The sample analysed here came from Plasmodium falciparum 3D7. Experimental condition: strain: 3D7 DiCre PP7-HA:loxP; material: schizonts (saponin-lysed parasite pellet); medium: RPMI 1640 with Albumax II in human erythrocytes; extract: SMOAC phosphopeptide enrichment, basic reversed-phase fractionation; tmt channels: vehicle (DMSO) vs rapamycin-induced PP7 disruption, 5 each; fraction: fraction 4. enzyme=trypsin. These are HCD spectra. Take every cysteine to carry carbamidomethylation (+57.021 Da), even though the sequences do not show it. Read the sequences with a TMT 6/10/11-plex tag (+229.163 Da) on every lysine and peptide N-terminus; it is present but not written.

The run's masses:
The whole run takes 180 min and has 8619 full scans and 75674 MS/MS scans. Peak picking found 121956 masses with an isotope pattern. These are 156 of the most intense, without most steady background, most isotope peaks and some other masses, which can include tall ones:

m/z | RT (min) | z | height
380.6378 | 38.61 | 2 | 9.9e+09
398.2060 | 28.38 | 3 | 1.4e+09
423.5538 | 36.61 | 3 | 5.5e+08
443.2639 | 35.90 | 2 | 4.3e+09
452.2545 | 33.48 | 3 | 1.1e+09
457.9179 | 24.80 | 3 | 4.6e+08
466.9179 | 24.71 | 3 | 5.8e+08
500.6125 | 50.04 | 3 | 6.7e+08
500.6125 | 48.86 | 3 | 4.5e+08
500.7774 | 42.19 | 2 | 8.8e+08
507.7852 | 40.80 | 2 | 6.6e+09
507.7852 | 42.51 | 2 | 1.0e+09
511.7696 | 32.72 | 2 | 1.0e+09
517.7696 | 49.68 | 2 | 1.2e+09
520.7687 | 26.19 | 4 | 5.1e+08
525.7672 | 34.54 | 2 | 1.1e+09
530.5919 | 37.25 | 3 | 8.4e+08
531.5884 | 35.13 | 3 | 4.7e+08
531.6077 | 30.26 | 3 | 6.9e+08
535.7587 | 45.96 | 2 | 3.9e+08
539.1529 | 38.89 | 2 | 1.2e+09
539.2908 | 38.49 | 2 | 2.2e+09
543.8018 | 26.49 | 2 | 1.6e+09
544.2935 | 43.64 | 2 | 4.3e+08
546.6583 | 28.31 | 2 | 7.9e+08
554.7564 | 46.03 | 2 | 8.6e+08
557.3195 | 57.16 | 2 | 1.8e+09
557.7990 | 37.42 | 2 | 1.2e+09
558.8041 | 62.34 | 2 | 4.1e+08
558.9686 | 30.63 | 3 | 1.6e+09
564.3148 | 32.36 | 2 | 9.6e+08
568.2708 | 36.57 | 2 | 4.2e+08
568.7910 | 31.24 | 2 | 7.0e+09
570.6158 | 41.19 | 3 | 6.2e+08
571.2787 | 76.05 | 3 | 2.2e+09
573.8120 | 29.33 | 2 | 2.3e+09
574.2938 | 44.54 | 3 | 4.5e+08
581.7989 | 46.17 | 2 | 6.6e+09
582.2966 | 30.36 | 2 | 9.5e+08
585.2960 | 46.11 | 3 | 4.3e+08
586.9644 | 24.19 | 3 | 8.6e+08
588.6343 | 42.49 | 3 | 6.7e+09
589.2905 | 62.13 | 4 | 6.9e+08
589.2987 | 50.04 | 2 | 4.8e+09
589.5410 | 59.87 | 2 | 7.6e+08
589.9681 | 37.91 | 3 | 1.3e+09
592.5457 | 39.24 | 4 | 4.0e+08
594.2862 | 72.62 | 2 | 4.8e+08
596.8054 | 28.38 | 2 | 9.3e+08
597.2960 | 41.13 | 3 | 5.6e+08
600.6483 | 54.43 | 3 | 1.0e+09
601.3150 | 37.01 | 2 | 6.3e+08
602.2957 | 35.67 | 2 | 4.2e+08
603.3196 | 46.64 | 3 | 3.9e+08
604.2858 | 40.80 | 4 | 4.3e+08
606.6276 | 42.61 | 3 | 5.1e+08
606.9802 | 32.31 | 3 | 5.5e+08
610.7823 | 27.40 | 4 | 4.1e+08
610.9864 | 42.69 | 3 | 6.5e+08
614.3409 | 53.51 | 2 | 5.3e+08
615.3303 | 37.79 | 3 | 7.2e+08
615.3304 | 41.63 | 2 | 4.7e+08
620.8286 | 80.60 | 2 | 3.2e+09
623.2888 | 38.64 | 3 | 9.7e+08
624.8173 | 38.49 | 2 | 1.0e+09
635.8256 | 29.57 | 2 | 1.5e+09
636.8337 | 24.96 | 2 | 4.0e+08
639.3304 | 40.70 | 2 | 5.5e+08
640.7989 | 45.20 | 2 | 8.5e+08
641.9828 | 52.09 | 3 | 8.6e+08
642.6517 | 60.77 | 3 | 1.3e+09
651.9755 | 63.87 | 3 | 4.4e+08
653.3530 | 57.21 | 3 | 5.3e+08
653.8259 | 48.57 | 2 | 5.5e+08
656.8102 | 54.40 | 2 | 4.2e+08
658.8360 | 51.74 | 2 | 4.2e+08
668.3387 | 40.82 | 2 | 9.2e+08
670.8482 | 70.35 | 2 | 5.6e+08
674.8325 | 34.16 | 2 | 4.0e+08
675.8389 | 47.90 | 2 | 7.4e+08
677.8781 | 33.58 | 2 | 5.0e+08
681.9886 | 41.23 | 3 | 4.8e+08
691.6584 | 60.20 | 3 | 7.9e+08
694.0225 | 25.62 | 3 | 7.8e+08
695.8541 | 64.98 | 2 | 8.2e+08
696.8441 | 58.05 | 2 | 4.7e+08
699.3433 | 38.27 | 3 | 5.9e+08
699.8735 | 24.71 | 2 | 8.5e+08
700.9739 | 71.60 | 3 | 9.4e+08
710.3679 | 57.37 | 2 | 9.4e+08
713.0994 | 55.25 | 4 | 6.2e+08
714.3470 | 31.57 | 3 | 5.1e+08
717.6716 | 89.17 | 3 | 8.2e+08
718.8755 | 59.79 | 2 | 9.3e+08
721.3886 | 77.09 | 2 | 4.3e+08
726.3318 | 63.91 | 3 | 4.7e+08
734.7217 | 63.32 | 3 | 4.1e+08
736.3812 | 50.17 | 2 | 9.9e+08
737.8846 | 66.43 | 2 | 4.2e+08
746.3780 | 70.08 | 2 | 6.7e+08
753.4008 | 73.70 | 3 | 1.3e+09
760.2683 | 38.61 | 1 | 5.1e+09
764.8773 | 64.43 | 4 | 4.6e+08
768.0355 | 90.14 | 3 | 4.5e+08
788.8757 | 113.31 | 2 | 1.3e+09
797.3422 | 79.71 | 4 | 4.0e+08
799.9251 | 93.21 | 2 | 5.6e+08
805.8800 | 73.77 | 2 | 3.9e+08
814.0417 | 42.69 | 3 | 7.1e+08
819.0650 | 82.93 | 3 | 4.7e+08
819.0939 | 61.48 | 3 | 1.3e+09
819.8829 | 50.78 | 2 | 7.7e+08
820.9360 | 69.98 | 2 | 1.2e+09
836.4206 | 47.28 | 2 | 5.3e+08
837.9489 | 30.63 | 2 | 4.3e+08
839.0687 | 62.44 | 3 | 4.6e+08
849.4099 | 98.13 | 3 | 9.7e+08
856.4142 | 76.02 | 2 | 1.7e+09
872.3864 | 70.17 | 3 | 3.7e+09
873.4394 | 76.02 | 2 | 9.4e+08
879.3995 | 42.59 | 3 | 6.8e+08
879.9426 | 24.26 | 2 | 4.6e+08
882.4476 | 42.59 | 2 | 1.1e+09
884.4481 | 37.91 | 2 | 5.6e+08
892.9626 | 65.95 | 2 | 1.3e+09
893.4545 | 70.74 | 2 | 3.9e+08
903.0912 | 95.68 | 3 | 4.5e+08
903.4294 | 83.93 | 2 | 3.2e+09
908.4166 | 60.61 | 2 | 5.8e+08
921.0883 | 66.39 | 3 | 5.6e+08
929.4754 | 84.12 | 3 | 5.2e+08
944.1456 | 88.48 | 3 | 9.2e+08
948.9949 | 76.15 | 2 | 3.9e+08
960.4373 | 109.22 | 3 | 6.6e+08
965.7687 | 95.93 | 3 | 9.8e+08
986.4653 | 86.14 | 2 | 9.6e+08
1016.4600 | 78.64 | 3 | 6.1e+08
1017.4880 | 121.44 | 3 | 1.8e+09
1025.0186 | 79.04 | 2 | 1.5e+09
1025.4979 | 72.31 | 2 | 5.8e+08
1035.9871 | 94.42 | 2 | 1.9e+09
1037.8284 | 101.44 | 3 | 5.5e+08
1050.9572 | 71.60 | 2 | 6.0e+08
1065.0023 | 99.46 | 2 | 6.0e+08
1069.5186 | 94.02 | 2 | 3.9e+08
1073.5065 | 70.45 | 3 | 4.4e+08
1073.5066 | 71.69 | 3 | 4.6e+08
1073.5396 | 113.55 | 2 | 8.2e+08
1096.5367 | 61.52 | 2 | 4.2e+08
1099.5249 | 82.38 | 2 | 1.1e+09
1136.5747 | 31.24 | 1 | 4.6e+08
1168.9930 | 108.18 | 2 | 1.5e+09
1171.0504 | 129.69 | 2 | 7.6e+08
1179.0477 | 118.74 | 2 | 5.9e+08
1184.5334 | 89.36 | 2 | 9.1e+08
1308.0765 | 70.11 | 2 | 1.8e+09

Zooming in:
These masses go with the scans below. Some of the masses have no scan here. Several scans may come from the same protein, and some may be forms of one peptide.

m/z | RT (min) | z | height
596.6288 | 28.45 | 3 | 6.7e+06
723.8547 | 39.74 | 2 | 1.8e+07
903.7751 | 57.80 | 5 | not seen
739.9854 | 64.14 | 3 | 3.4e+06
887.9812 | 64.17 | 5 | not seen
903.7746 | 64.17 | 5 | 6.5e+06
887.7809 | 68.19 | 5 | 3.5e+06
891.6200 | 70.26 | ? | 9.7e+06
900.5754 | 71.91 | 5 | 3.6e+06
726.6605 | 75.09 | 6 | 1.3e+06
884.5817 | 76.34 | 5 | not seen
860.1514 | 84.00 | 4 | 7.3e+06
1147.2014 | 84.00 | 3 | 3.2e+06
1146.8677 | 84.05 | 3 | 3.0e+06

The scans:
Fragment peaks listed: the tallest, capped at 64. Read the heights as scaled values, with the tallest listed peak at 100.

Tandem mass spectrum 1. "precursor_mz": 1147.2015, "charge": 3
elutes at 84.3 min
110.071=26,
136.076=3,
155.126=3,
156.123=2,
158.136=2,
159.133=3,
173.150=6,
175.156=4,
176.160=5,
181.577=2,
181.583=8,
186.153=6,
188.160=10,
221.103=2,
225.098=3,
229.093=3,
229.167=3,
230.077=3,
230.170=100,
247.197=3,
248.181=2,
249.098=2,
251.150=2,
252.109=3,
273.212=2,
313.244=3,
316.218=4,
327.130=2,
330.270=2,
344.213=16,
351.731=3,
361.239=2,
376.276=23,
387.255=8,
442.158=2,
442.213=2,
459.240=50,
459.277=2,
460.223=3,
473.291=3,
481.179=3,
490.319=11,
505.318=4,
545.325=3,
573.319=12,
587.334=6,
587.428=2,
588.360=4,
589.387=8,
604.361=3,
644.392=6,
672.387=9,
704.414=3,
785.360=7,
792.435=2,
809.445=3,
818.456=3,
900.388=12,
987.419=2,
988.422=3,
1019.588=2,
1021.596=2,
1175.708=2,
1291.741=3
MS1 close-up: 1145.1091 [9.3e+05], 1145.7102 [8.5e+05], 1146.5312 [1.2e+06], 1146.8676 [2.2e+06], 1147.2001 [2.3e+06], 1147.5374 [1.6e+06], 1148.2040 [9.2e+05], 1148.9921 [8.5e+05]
Proposed sequence: NDPNDDSHNNDVS[Phospho]DWIDKNDVNK isolated at M+2 (confidence 85%); NDPNDDS[Phospho]HNNDVSDWIDKNDVNK isolated at M+2 (confidence 10%)
Localization is not certain.
Protein: RNA-binding protein, putative (PF3D7_0723900, Q8IBL4)
Peaks accounted for, assuming the first: immonium H (110.071); intact tag (230.170); a1 (316.218); int DPN (327.130); b1 (344.213); y1 (376.276); int DPND (442.158); b2-NH3 (442.213); b2 (459.240); y2-NH3 (473.291); int HNND (481.179); y2 (490.319); int DKN (587.334); y6++ (588.360); y3 (589.387); y4 (704.414); b5 (785.360); y5 (818.456); b6 (900.388); b7 (987.419); b7 iso1 (988.422); y6 (1175.708)

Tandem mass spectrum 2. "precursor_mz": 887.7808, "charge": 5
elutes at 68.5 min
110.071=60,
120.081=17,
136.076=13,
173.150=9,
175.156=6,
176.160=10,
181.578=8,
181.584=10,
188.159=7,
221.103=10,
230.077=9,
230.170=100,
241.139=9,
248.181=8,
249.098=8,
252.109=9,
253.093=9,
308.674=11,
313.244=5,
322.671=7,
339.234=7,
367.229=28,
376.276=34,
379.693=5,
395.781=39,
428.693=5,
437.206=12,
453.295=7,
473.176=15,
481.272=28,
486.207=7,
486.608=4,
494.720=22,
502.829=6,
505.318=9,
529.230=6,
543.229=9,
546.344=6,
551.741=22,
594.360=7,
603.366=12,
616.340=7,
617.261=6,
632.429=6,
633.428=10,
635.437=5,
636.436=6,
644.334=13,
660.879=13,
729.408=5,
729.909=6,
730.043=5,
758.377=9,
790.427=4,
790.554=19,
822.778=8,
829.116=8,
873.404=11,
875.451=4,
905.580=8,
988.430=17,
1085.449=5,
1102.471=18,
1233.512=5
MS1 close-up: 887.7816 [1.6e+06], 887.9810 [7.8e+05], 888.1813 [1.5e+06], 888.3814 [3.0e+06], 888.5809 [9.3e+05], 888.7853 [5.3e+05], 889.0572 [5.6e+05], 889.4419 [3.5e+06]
Proposed sequence: HNYNDDNMFNDQHNS[Phospho]IHT[Phospho]DM[Oxidation]EHDNSVDGKK (confidence 85%); HNYNDDNMFNDQHNS[Phospho]IHTDM[Oxidation]EHDNS[Phospho]VDGKK (confidence 5%); HNYNDDNMFNDQHNSIHT[Phospho]DM[Oxidation]EHDNS[Phospho]VDGKK (confidence 5%)
Localization is not certain.
Protein: RNA-binding protein, putative (PF3D7_0723900, Q8IBL4)
Peaks accounted for, assuming the first: immonium H (110.071); immonium F (120.081); immonium Y (136.076); int ND (230.077); intact tag (230.170); b2++ (241.139); int HN (252.109); int HD (253.093); b3++ (322.671); a1 (339.234); b1 (367.229); y1 (376.276); b4++ (379.693); y3++ (395.781); b5-NH3++ (428.693); b5++ (437.206); y4++ (453.295); b2 (481.272); b6-NH3++ (486.207); y9+++ (486.608); b6++ (494.720); y5++ (502.829); b7-NH3++ (543.229); y6++ (546.344); b7++ (551.741); y7-H2O++ (594.360); y7++ (603.366); a3 (616.340); b8++ (617.261); b3 (644.334); y8++ (660.879); y9++ (729.408); y9++ iso1 (729.909); b4 (758.377); y3 (790.554); b5 (873.404); y4 (905.580); b6 (988.430); b7-NH3 (1085.449); b7 (1102.471); b8 (1233.512)

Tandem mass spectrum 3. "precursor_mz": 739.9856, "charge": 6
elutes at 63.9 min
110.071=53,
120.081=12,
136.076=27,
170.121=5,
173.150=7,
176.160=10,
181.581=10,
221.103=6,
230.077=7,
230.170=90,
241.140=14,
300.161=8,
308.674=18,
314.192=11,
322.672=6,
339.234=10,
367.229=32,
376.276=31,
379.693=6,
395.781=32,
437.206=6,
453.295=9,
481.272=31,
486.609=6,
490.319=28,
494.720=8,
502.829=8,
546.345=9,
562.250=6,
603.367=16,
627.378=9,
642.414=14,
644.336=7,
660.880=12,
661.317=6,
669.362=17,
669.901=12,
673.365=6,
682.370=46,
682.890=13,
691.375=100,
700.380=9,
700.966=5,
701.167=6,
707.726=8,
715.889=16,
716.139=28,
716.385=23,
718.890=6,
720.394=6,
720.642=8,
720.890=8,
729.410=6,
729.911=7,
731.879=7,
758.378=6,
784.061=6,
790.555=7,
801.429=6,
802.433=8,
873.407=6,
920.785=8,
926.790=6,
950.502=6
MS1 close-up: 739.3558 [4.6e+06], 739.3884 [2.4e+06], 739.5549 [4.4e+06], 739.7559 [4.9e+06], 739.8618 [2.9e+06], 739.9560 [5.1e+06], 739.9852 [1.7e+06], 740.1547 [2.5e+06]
Same neutral mass as scan 2, at another charge, but 5 min earlier. A modification may sit on another residue here, which would move the fragments between the two sites. Shared peaks include scan 2's y3++, y4++, y5++, y6++, y7++, y8++, y9++ and y9+++.
Proposed sequence: HNYNDDNM[Oxidation]FNDQHNS[Phospho]IHT[Phospho]DMEHDNSVDGKK (confidence 55%); HNYNDDNMFNDQHNS[Phospho]IHT[Phospho]DM[Oxidation]EHDNSVDGKK (confidence 30%)
Localization is not certain.
Protein: RNA-binding protein, putative (PF3D7_0723900, Q8IBL4)
Peaks accounted for, assuming the first: immonium H (110.071); immonium F (120.081); immonium Y (136.076); intact tag (230.170); b2++ (241.140); b3++ (322.672); a1 (339.234); b1 (367.229); y1 (376.276); b4++ (379.693); y3++ (395.781); b5++ (437.206); y4++ (453.295); b2 (481.272); y9+++ (486.609); b6++ (494.720); y5++ (502.829); y6++ (546.345); y7++ (603.367); b3 (644.336); y8++ (660.880); y9-NH3++ (720.890); y9++ (729.410); y9++ iso1 (729.911); b4 (758.378); y3 (790.555); b5 (873.407)

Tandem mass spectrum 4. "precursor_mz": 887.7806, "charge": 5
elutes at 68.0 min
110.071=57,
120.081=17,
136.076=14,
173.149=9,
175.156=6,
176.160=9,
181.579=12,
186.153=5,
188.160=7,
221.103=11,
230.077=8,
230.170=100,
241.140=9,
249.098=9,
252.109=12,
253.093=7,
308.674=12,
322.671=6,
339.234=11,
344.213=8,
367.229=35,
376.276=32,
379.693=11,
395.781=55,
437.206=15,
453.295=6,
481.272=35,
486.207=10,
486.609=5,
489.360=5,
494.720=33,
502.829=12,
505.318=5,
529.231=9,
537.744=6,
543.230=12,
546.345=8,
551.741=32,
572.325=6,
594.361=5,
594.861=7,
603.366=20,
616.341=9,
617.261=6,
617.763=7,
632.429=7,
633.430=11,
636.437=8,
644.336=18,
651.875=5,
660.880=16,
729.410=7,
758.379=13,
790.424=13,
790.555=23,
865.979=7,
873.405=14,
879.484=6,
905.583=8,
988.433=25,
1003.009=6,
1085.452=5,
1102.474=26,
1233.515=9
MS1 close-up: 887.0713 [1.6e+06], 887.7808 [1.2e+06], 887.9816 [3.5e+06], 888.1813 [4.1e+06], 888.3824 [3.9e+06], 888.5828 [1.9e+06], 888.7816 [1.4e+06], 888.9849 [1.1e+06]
Same precursor as scan 2. Recurring here: scan 2's y4, y4++, y5++, y6++, y7++, y8++, y9++ and y9+++.
Proposed sequence: HNYNDDNMFNDQHNS[Phospho]IHT[Phospho]DM[Oxidation]EHDNSVDGKK (confidence 75%); HNYNDDNMFNDQHNS[Phospho]IHTDM[Oxidation]EHDNS[Phospho]VDGKK (confidence 10%); HNYNDDNMFNDQHNSIHT[Phospho]DM[Oxidation]EHDNS[Phospho]VDGKK (confidence 10%)
Localization is not certain.
Protein: RNA-binding protein, putative (PF3D7_0723900, Q8IBL4)
Peaks accounted for, assuming the first: immonium H (110.071); immonium F (120.081); immonium Y (136.076); int ND (230.077); intact tag (230.170); b2++ (241.140); int HN (252.109); int HD (253.093); b3++ (322.671); a1 (339.234); b1 (367.229); y1 (376.276); b4++ (379.693); y3++ (395.781); b5++ (437.206); y4++ (453.295); b2 (481.272); b6-NH3++ (486.207); y9+++ (486.609); b6++ (494.720); y5++ (502.829); b7-NH3++ (543.230); y6++ (546.345); b7++ (551.741); y7-H2O++ (594.361); y7-H2O++ iso1 (594.861); y7++ (603.366); a3 (616.341); b8++ (617.261); b8++ iso1 (617.763); b3 (644.336); y8-H2O++ (651.875); y8++ (660.880); y9++ (729.410); b4 (758.379); y3 (790.555); b5 (873.405); y4 (905.583); b6 (988.433); b7-NH3 (1085.452); b7 (1102.474); b8 (1233.515)

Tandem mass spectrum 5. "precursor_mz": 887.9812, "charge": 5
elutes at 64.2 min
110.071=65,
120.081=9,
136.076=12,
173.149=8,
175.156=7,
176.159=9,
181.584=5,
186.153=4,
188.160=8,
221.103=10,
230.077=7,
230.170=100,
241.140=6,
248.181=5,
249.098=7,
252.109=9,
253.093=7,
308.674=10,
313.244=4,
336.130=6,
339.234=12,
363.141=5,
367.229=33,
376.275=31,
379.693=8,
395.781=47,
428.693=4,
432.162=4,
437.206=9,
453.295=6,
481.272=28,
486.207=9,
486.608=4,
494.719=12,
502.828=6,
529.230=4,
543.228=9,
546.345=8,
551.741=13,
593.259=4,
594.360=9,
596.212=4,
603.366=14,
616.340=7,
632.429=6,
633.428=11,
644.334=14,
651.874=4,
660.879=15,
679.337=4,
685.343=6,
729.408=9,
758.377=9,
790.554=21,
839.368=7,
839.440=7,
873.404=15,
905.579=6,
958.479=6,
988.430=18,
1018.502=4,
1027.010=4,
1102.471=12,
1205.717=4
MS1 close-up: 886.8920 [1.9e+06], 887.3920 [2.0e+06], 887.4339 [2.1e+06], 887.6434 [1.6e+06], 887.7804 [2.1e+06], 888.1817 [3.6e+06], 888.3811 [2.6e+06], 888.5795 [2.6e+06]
Proposed sequence: HNYNDDNM[Oxidation]FNDQHNS[Phospho]IHT[Phospho]DMEHDNSVDGKK isolated at M+1 (confidence 75%); HNYNDDNMFNDQHNS[Phospho]IHT[Phospho]DM[Oxidation]EHDNSVDGKK isolated at M+1 (confidence 5%); anything else (confidence 20%)
Localization is not certain.
Protein: RNA-binding protein, putative (PF3D7_0723900, Q8IBL4)
Peaks accounted for, assuming the first: immonium H (110.071); immonium F (120.081); immonium Y (136.076); int ND (230.077); intact tag (230.170); b2++ (241.140); int HN (252.109); int HD (253.093); a1 (339.234); b1 (367.229); y1 (376.275); b4++ (379.693); y3++ (395.781); b5-NH3++ (428.693); int IHT[Phospho] (432.162); b5++ (437.206); y4++ (453.295); b2 (481.272); b6-NH3++ (486.207); y9+++ (486.608); b6++ (494.719); y5++ (502.828); b7-NH3++ (543.228); y6++ (546.345); b7++ (551.741); y7-H2O++ (594.360); y7++ (603.366); a3 (616.340); b3 (644.334); y8-H2O++ (651.874); y8++ (660.879); y9++ (729.408); b4 (758.377); y3 (790.554); b5 (873.404); y4 (905.579); y13-H3PO4++ (958.479); b6 (988.430); y14-H3PO4++ (1027.010); b7 (1102.471); y7 (1205.717)

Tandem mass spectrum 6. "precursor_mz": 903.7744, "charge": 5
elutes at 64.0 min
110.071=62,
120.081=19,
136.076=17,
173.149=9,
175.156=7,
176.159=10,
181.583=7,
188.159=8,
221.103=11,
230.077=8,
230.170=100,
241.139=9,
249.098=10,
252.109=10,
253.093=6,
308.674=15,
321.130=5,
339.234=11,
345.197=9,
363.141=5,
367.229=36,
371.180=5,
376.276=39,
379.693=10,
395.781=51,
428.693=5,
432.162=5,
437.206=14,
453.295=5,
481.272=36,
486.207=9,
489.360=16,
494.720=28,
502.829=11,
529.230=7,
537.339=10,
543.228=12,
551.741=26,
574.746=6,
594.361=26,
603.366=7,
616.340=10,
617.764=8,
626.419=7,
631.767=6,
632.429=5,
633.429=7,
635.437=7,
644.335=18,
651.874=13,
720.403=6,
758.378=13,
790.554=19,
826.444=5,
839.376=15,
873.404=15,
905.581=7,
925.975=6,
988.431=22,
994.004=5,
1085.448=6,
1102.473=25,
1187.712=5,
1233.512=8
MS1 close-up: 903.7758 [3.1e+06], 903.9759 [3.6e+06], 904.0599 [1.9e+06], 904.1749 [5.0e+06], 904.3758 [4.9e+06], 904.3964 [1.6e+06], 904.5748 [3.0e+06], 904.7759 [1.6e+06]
Compared with scan 2, this peptide measures about 79.97 Da heavier. The peaks in common include scan 2's b7++, b8, y1, y3, y3++, y4, y4++ and y5++.
Proposed sequence: HNYNDDNMFNDQHNS[Phospho]IHT[Phospho]DM[Oxidation]EHDNS[Phospho]VDGKK (confidence 75%); anything else (confidence 25%)
Protein: RNA-binding protein, putative (PF3D7_0723900, Q8IBL4), if the peptide is right
Peaks accounted for: immonium H (110.071); immonium F (120.081); immonium Y (136.076); int ND (230.077); intact tag (230.170); b2++ (241.139); int HN (252.109); int HD (253.093); a1 (339.234); b1 (367.229); b4-NH3++ (371.180); y1 (376.276); b4++ (379.693); y3++ (395.781); b5-NH3++ (428.693); int IHT[Phospho] (432.162); b5++ (437.206); y4++ (453.295); b2 (481.272); b6-NH3++ (486.207); b6++ (494.720); y5++ (502.829); y6-H3PO4++ (537.339); b7-NH3++ (543.228); b7++ (551.741); y7-H3PO4++ (594.361); a3 (616.340); b3 (644.335); y8-H3PO4++ (651.874); y9-H3PO4++ (720.403); b4 (758.378); y3 (790.554); b5 (873.404); y4 (905.581); b6 (988.431); b7-NH3 (1085.448); b7 (1102.473); y7-H3PO4 (1187.712); b8 (1233.512)

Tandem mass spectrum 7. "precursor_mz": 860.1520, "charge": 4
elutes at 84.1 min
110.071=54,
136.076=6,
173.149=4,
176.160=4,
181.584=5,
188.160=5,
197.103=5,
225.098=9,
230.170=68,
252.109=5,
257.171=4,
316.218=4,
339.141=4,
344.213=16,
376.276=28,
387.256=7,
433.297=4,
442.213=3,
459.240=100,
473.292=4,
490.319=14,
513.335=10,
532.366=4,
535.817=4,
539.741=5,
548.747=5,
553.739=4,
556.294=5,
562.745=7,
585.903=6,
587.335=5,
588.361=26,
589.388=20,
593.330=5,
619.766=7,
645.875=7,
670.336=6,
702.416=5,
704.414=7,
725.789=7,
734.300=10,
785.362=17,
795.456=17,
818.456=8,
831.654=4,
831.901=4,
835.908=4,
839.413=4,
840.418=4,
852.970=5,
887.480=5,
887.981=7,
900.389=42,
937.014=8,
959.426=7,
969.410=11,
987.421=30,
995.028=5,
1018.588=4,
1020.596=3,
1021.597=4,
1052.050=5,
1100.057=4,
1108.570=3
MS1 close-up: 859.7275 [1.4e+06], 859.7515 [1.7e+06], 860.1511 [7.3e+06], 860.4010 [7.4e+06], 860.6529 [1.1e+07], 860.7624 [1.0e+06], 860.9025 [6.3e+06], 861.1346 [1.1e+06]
Proposed sequence: NDPNDDSHNNDVS[Phospho]DWIDKNDVNK (confidence 99%)
Protein: RNA-binding protein, putative (PF3D7_0723900, Q8IBL4)
Peaks accounted for: immonium H (110.071); int SH-CO (197.103); int SH (225.098); intact tag (230.170); int HN (252.109); a1 (316.218); int SHN (339.141); b1 (344.213); y1 (376.276); b2-NH3 (442.213); b2 (459.240); y2-NH3 (473.292); y2 (490.319); b8-H2O++ (553.739); b3 (556.294); b8++ (562.745); int DKN (587.335); y6++ (588.361); y3 (589.388); b9++ (619.766); y7++ (645.875); b4 (670.336); y8++ (702.416); y4 (704.414); b11-NH3++ (725.789); b11++ (734.300); b5 (785.362); y9++ (795.456); y5 (818.456); y10++ (852.970); y11-H3PO4++ (887.480); y11-H3PO4++ iso1 (887.981); b6 (900.389); y12-H3PO4++ (937.014); a7 (959.426); b7-H2O (969.410); b7 (987.421); y15-H3PO4++ (1108.570)

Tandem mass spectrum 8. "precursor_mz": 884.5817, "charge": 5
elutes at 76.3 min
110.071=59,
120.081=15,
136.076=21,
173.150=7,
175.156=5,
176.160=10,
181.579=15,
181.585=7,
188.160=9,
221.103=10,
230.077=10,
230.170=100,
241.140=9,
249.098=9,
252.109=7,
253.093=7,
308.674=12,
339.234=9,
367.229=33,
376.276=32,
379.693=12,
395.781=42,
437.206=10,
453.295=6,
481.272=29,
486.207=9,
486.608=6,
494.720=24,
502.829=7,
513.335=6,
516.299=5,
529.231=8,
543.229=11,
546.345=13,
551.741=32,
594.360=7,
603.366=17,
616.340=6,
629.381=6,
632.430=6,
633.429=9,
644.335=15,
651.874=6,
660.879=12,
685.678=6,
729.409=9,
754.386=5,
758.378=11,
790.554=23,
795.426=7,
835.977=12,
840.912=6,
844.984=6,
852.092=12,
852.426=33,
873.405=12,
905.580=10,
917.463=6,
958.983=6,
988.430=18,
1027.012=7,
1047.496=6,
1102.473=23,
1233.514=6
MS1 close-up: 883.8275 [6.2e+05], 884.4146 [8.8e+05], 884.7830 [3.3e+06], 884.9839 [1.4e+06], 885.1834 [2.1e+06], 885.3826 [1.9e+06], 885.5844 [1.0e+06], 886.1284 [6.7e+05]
Relative to scan 2, this peptide measures about 16.00 Da lighter. The peaks in common include scan 2's y4, y4++, y5++, y6++, y7++, y8++, y9++ and y9+++.
Proposed sequence: HNYNDDNMFNDQHNS[Phospho]IHT[Phospho]DMEHDNSVDGKK (confidence 70%); HNYNDDNMFNDQHNS[Phospho]IHTDMEHDNS[Phospho]VDGKK (confidence 20%); HNYNDDNMFNDQHNSIHT[Phospho]DMEHDNS[Phospho]VDGKK (confidence 5%)
Localization is not certain.
Protein: RNA-binding protein, putative (PF3D7_0723900, Q8IBL4)
Peaks accounted for, assuming the first: immonium H (110.071); immonium F (120.081); immonium Y (136.076); int ND (230.077); intact tag (230.170); b2++ (241.140); int HN (252.109); int HD (253.093); a1 (339.234); b1 (367.229); y1 (376.276); b4++ (379.693); y3++ (395.781); b5++ (437.206); y4++ (453.295); b2 (481.272); b6-NH3++ (486.207); y9+++ (486.608); b6++ (494.720); y5++ (502.829); b7-NH3++ (543.229); y6++ (546.345); b7++ (551.741); y7-H2O++ (594.360); y7++ (603.366); a3 (616.340); int VDGK (629.381); b3 (644.335); y8-H2O++ (651.874); y8++ (660.879); y9++ (729.409); b4 (758.378); y3 (790.554); b5 (873.405); y4 (905.580); b6 (988.430); y14-H3PO4++ (1027.012); b7 (1102.473); b8 (1233.514)

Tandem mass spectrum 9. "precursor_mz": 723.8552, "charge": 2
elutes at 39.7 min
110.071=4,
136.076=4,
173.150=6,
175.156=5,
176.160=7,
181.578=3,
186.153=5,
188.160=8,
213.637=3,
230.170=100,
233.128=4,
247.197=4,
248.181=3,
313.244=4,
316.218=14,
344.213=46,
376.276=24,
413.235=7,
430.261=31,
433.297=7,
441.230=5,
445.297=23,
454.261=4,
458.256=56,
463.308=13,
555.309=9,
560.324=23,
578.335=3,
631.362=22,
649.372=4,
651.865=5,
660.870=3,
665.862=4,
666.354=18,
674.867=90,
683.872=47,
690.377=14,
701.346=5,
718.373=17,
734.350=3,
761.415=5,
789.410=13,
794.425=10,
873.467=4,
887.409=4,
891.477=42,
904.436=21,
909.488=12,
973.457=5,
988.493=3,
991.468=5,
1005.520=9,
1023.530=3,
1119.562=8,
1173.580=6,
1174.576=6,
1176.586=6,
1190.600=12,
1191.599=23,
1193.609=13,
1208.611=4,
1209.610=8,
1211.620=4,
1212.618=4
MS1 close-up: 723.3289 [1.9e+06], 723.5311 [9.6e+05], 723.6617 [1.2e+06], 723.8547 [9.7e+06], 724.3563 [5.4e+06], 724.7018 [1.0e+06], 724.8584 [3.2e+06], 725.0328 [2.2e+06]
Proposed sequence: NNPYADS[Phospho]K (confidence 99%)
Protein: RNA-binding protein, putative (PF3D7_0723900, Q8IBL4)
Peaks accounted for: immonium Y (136.076); intact tag (230.170); a1 (316.218); b1 (344.213); y1 (376.276); a2 (430.261); b2-NH3 (441.230); y2-H3PO4 (445.297); b2 (458.256); b3 (555.309); y3-H3PO4 (560.324); y4-H3PO4 (631.362); p-H3PO4++ (674.867); a4 (690.377); b4-NH3 (701.346); b4 (718.373); a5 (761.415); b5 (789.410); y5-H3PO4 (794.425); b6-NH3 (887.409); y6-H3PO4 (891.477); b6 (904.436); b7-H3PO4 (973.457); y7-H3PO4 (1005.520)

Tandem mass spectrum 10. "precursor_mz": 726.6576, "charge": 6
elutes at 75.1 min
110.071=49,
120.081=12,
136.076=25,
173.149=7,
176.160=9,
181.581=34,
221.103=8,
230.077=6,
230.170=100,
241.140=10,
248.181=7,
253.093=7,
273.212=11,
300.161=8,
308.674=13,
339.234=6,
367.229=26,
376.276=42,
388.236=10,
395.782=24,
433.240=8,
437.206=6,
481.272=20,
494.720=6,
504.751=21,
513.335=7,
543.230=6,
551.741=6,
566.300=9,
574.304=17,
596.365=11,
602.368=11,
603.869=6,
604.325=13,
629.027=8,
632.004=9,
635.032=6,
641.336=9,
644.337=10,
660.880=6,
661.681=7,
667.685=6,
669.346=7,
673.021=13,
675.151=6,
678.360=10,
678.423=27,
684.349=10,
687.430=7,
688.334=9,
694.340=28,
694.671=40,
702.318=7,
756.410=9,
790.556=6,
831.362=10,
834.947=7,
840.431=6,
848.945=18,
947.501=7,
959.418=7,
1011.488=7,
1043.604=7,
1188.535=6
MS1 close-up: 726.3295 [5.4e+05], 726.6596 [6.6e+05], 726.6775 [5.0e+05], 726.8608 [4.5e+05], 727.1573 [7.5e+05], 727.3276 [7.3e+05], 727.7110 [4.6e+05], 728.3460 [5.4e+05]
Proposed sequence: HNYNDDNM[Oxidation]FNDQHNS[Phospho]IHTDMEHDNSVDGKK (confidence 35%); HNYNDDNMFNDQHNS[Phospho]IHTDM[Oxidation]EHDNSVDGKK (confidence 25%); HNYNDDNM[Oxidation]FNDQHNSIHT[Phospho]DMEHDNSVDGKK (confidence 20%); HNYNDDNM[Oxidation]FNDQHNSIHTDMEHDNS[Phospho]VDGKK (confidence 5%)
Localization is not certain.
Protein: RNA-binding protein, putative (PF3D7_0723900, Q8IBL4)
Peaks accounted for, assuming the first: immonium H (110.071); immonium F (120.081); immonium Y (136.076); intact tag (230.170); b2++ (241.140); a1 (339.234); b1 (367.229); y1 (376.276); y3++ (395.782); b5++ (437.206); b2 (481.272); b6++ (494.720); b7-NH3++ (543.230); b7++ (551.741); b3 (644.337); y8++ (660.880); y3 (790.556)

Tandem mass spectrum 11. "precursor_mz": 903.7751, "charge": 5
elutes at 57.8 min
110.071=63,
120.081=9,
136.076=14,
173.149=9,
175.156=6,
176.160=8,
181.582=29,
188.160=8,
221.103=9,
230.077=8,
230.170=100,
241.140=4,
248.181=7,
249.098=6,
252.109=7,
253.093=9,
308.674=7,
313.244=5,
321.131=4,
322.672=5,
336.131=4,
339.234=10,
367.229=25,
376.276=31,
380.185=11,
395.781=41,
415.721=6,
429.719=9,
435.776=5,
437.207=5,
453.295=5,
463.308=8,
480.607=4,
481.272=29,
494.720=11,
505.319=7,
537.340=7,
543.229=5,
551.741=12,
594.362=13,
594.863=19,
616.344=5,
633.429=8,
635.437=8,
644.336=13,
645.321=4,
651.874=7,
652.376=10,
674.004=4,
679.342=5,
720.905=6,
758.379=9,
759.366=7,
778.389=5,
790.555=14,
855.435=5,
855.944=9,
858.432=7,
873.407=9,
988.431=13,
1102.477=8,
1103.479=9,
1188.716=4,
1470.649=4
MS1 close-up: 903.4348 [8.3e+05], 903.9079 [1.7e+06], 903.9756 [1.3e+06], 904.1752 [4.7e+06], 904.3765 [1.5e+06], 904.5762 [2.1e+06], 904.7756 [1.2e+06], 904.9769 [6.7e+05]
Relative to scan 2, the neutral mass is about 79.97 Da heavier. Recurring here: that scan's b6, b6++, b7, b7++, y1, y3, y3++ and y4++.
Proposed sequence: HNYNDDNMFNDQHNS[Phospho]IHT[Phospho]DM[Oxidation]EHDNS[Phospho]VDGKK (confidence 50%); HNYNDDNM[Oxidation]FNDQHNS[Phospho]IHT[Phospho]DMEHDNS[Phospho]VDGKK (confidence 30%); anything else (confidence 20%)
Localization is not certain.
Protein: RNA-binding protein, putative (PF3D7_0723900, Q8IBL4), if the peptide is right
Peaks accounted for, assuming the first: immonium H (110.071); immonium F (120.081); immonium Y (136.076); int ND (230.077); intact tag (230.170); b2++ (241.140); int HN (252.109); int HD (253.093); b3++ (322.672); a1 (339.234); b1 (367.229); y1 (376.276); y3++ (395.781); b5++ (437.207); y4++ (453.295); b2 (481.272); b6++ (494.720); y6-H3PO4++ (537.340); b7-NH3++ (543.229); b7++ (551.741); y7-H3PO4++ (594.362); y7-H3PO4++ iso1 (594.863); a3 (616.344); b3 (644.336); y8-H3PO4++ (651.874); y8-H3PO4++ iso1 (652.376); b4 (758.379); y3 (790.555); b5 (873.407); b6 (988.431); b7 (1102.477); b7 iso1 (1103.479)

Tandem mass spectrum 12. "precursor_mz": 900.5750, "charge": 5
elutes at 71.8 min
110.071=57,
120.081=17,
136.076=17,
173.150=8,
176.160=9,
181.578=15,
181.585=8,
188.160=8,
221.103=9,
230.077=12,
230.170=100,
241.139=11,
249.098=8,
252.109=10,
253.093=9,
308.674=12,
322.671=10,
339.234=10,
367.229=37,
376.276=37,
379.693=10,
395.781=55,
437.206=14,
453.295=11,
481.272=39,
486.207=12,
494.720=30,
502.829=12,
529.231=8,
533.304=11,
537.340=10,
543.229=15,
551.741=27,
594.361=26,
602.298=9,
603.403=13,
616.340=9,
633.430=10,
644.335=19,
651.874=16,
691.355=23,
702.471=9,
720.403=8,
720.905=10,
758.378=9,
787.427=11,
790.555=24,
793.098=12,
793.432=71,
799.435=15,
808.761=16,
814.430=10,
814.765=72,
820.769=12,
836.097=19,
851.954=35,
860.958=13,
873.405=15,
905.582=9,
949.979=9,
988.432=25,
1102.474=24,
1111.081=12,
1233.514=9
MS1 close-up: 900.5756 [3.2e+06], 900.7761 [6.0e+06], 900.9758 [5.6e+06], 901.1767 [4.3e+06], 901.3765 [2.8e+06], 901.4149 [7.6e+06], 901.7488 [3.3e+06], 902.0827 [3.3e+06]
Compared with scan 2, the neutral mass is about 63.97 Da heavier. Shared peaks include that scan's b7++, b8, y1, y3, y3++, y4, y4++ and y5++.
Proposed sequence: HNYNDDNMFNDQHNS[Phospho]IHT[Phospho]DMEHDNS[Phospho]VDGKK (confidence 80%); anything else (confidence 20%)
Protein: RNA-binding protein, putative (PF3D7_0723900, Q8IBL4), if the peptide is right
Peaks accounted for: immonium H (110.071); immonium F (120.081); immonium Y (136.076); int ND (230.077); intact tag (230.170); b2++ (241.139); int HN (252.109); int HD (253.093); b3++ (322.671); a1 (339.234); b1 (367.229); y1 (376.276); b4++ (379.693); y3++ (395.781); b5++ (437.206); y4++ (453.295); b2 (481.272); b6-NH3++ (486.207); b6++ (494.720); y5++ (502.829); y6-H3PO4++ (537.340); b7-NH3++ (543.229); b7++ (551.741); y7-H3PO4++ (594.361); a3 (616.340); b3 (644.335); y8-H3PO4++ (651.874); y9-H3PO4++ (720.403); y9-H3PO4++ iso1 (720.905); b4 (758.378); y3 (790.555); b5 (873.405); y4 (905.582); b6 (988.432); b7 (1102.474); b8 (1233.514)

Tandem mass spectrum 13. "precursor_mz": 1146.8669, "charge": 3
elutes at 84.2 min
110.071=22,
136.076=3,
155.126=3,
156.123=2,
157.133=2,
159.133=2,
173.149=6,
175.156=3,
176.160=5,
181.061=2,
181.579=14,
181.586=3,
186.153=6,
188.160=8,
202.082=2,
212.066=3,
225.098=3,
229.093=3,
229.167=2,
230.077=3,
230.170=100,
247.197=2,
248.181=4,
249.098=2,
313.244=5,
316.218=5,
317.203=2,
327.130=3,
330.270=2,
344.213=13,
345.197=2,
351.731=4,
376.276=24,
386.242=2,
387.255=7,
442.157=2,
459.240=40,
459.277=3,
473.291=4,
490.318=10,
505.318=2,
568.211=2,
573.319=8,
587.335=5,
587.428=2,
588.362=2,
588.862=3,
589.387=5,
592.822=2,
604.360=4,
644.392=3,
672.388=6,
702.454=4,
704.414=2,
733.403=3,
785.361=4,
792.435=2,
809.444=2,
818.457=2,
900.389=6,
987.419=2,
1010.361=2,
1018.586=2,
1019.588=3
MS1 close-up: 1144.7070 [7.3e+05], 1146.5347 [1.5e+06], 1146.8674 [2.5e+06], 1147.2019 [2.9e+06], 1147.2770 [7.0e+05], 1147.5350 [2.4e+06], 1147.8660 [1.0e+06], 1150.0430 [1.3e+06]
Proposed sequence: NDPNDDSHNNDVS[Phospho]DWIDKNDVNK isolated at M+1 (confidence 85%); NDPNDDS[Phospho]HNNDVSDWIDKNDVNK isolated at M+1 (confidence 10%)
Localization is not certain.
Protein: RNA-binding protein, putative (PF3D7_0723900, Q8IBL4)
Peaks accounted for, assuming the first: immonium H (110.071); intact tag (230.170); a1 (316.218); int DPN (327.130); b1 (344.213); y1 (376.276); int DPND (442.157); b2 (459.240); y2-NH3 (473.291); y2 (490.318); int DKN (587.335); y6++ (588.362); y6++ iso1 (588.862); y3 (589.387); y4 (704.414); b5 (785.361); y5 (818.457); b6 (900.389); b7 (987.419)

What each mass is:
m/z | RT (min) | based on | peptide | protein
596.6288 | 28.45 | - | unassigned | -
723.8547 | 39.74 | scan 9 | NNPYADS[Phospho]K | RNA-binding protein, putative (Q8IBL4)
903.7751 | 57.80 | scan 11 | HNYNDDNMFNDQHNS[Phospho]IHT[Phospho]DM[Oxidation]EHDNS[Phospho]VDGKK (uncertain) | RNA-binding protein, putative (Q8IBL4), if the peptide is right
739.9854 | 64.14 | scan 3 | HNYNDDNM[Oxidation]FNDQHNS[Phospho]IHT[Phospho]DMEHDNSVDGKK (site uncertain) | RNA-binding protein, putative (Q8IBL4)
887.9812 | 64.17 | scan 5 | HNYNDDNM[Oxidation]FNDQHNS[Phospho]IHT[Phospho]DMEHDNSVDGKK isolated at M+1 (site uncertain) | RNA-binding protein, putative (Q8IBL4)
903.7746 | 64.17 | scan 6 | HNYNDDNMFNDQHNS[Phospho]IHT[Phospho]DM[Oxidation]EHDNS[Phospho]VDGKK (uncertain) | RNA-binding protein, putative (Q8IBL4), if the peptide is right
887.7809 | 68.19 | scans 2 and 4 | HNYNDDNMFNDQHNS[Phospho]IHT[Phospho]DM[Oxidation]EHDNSVDGKK (site uncertain) | RNA-binding protein, putative (Q8IBL4)
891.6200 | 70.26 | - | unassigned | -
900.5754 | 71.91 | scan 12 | HNYNDDNMFNDQHNS[Phospho]IHT[Phospho]DMEHDNS[Phospho]VDGKK (uncertain) | RNA-binding protein, putative (Q8IBL4), if the peptide is right
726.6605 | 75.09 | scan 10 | HNYNDDNM[Oxidation]FNDQHNS[Phospho]IHTDMEHDNSVDGKK (site uncertain) | RNA-binding protein, putative (Q8IBL4)
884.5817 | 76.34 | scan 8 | HNYNDDNMFNDQHNS[Phospho]IHT[Phospho]DMEHDNSVDGKK (site uncertain) | RNA-binding protein, putative (Q8IBL4)
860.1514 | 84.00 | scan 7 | NDPNDDSHNNDVS[Phospho]DWIDKNDVNK | RNA-binding protein, putative (Q8IBL4)
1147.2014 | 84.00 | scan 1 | NDPNDDSHNNDVS[Phospho]DWIDKNDVNK isolated at M+2 (site uncertain) | RNA-binding protein, putative (Q8IBL4)
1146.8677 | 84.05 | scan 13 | NDPNDDSHNNDVS[Phospho]DWIDKNDVNK isolated at M+1 (site uncertain) | RNA-binding protein, putative (Q8IBL4)

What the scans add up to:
- Scans 1, 2, 3, 4, 5, 7, 8, 9, 10 and 13: 3 peptides of RNA-binding protein, putative (PF3D7_0723900, Q8IBL4). These scans cover residues 796-818, 966-973 and 1070-1099 of its 1222 residues. Scans 6, 11 and 12 may belong here too.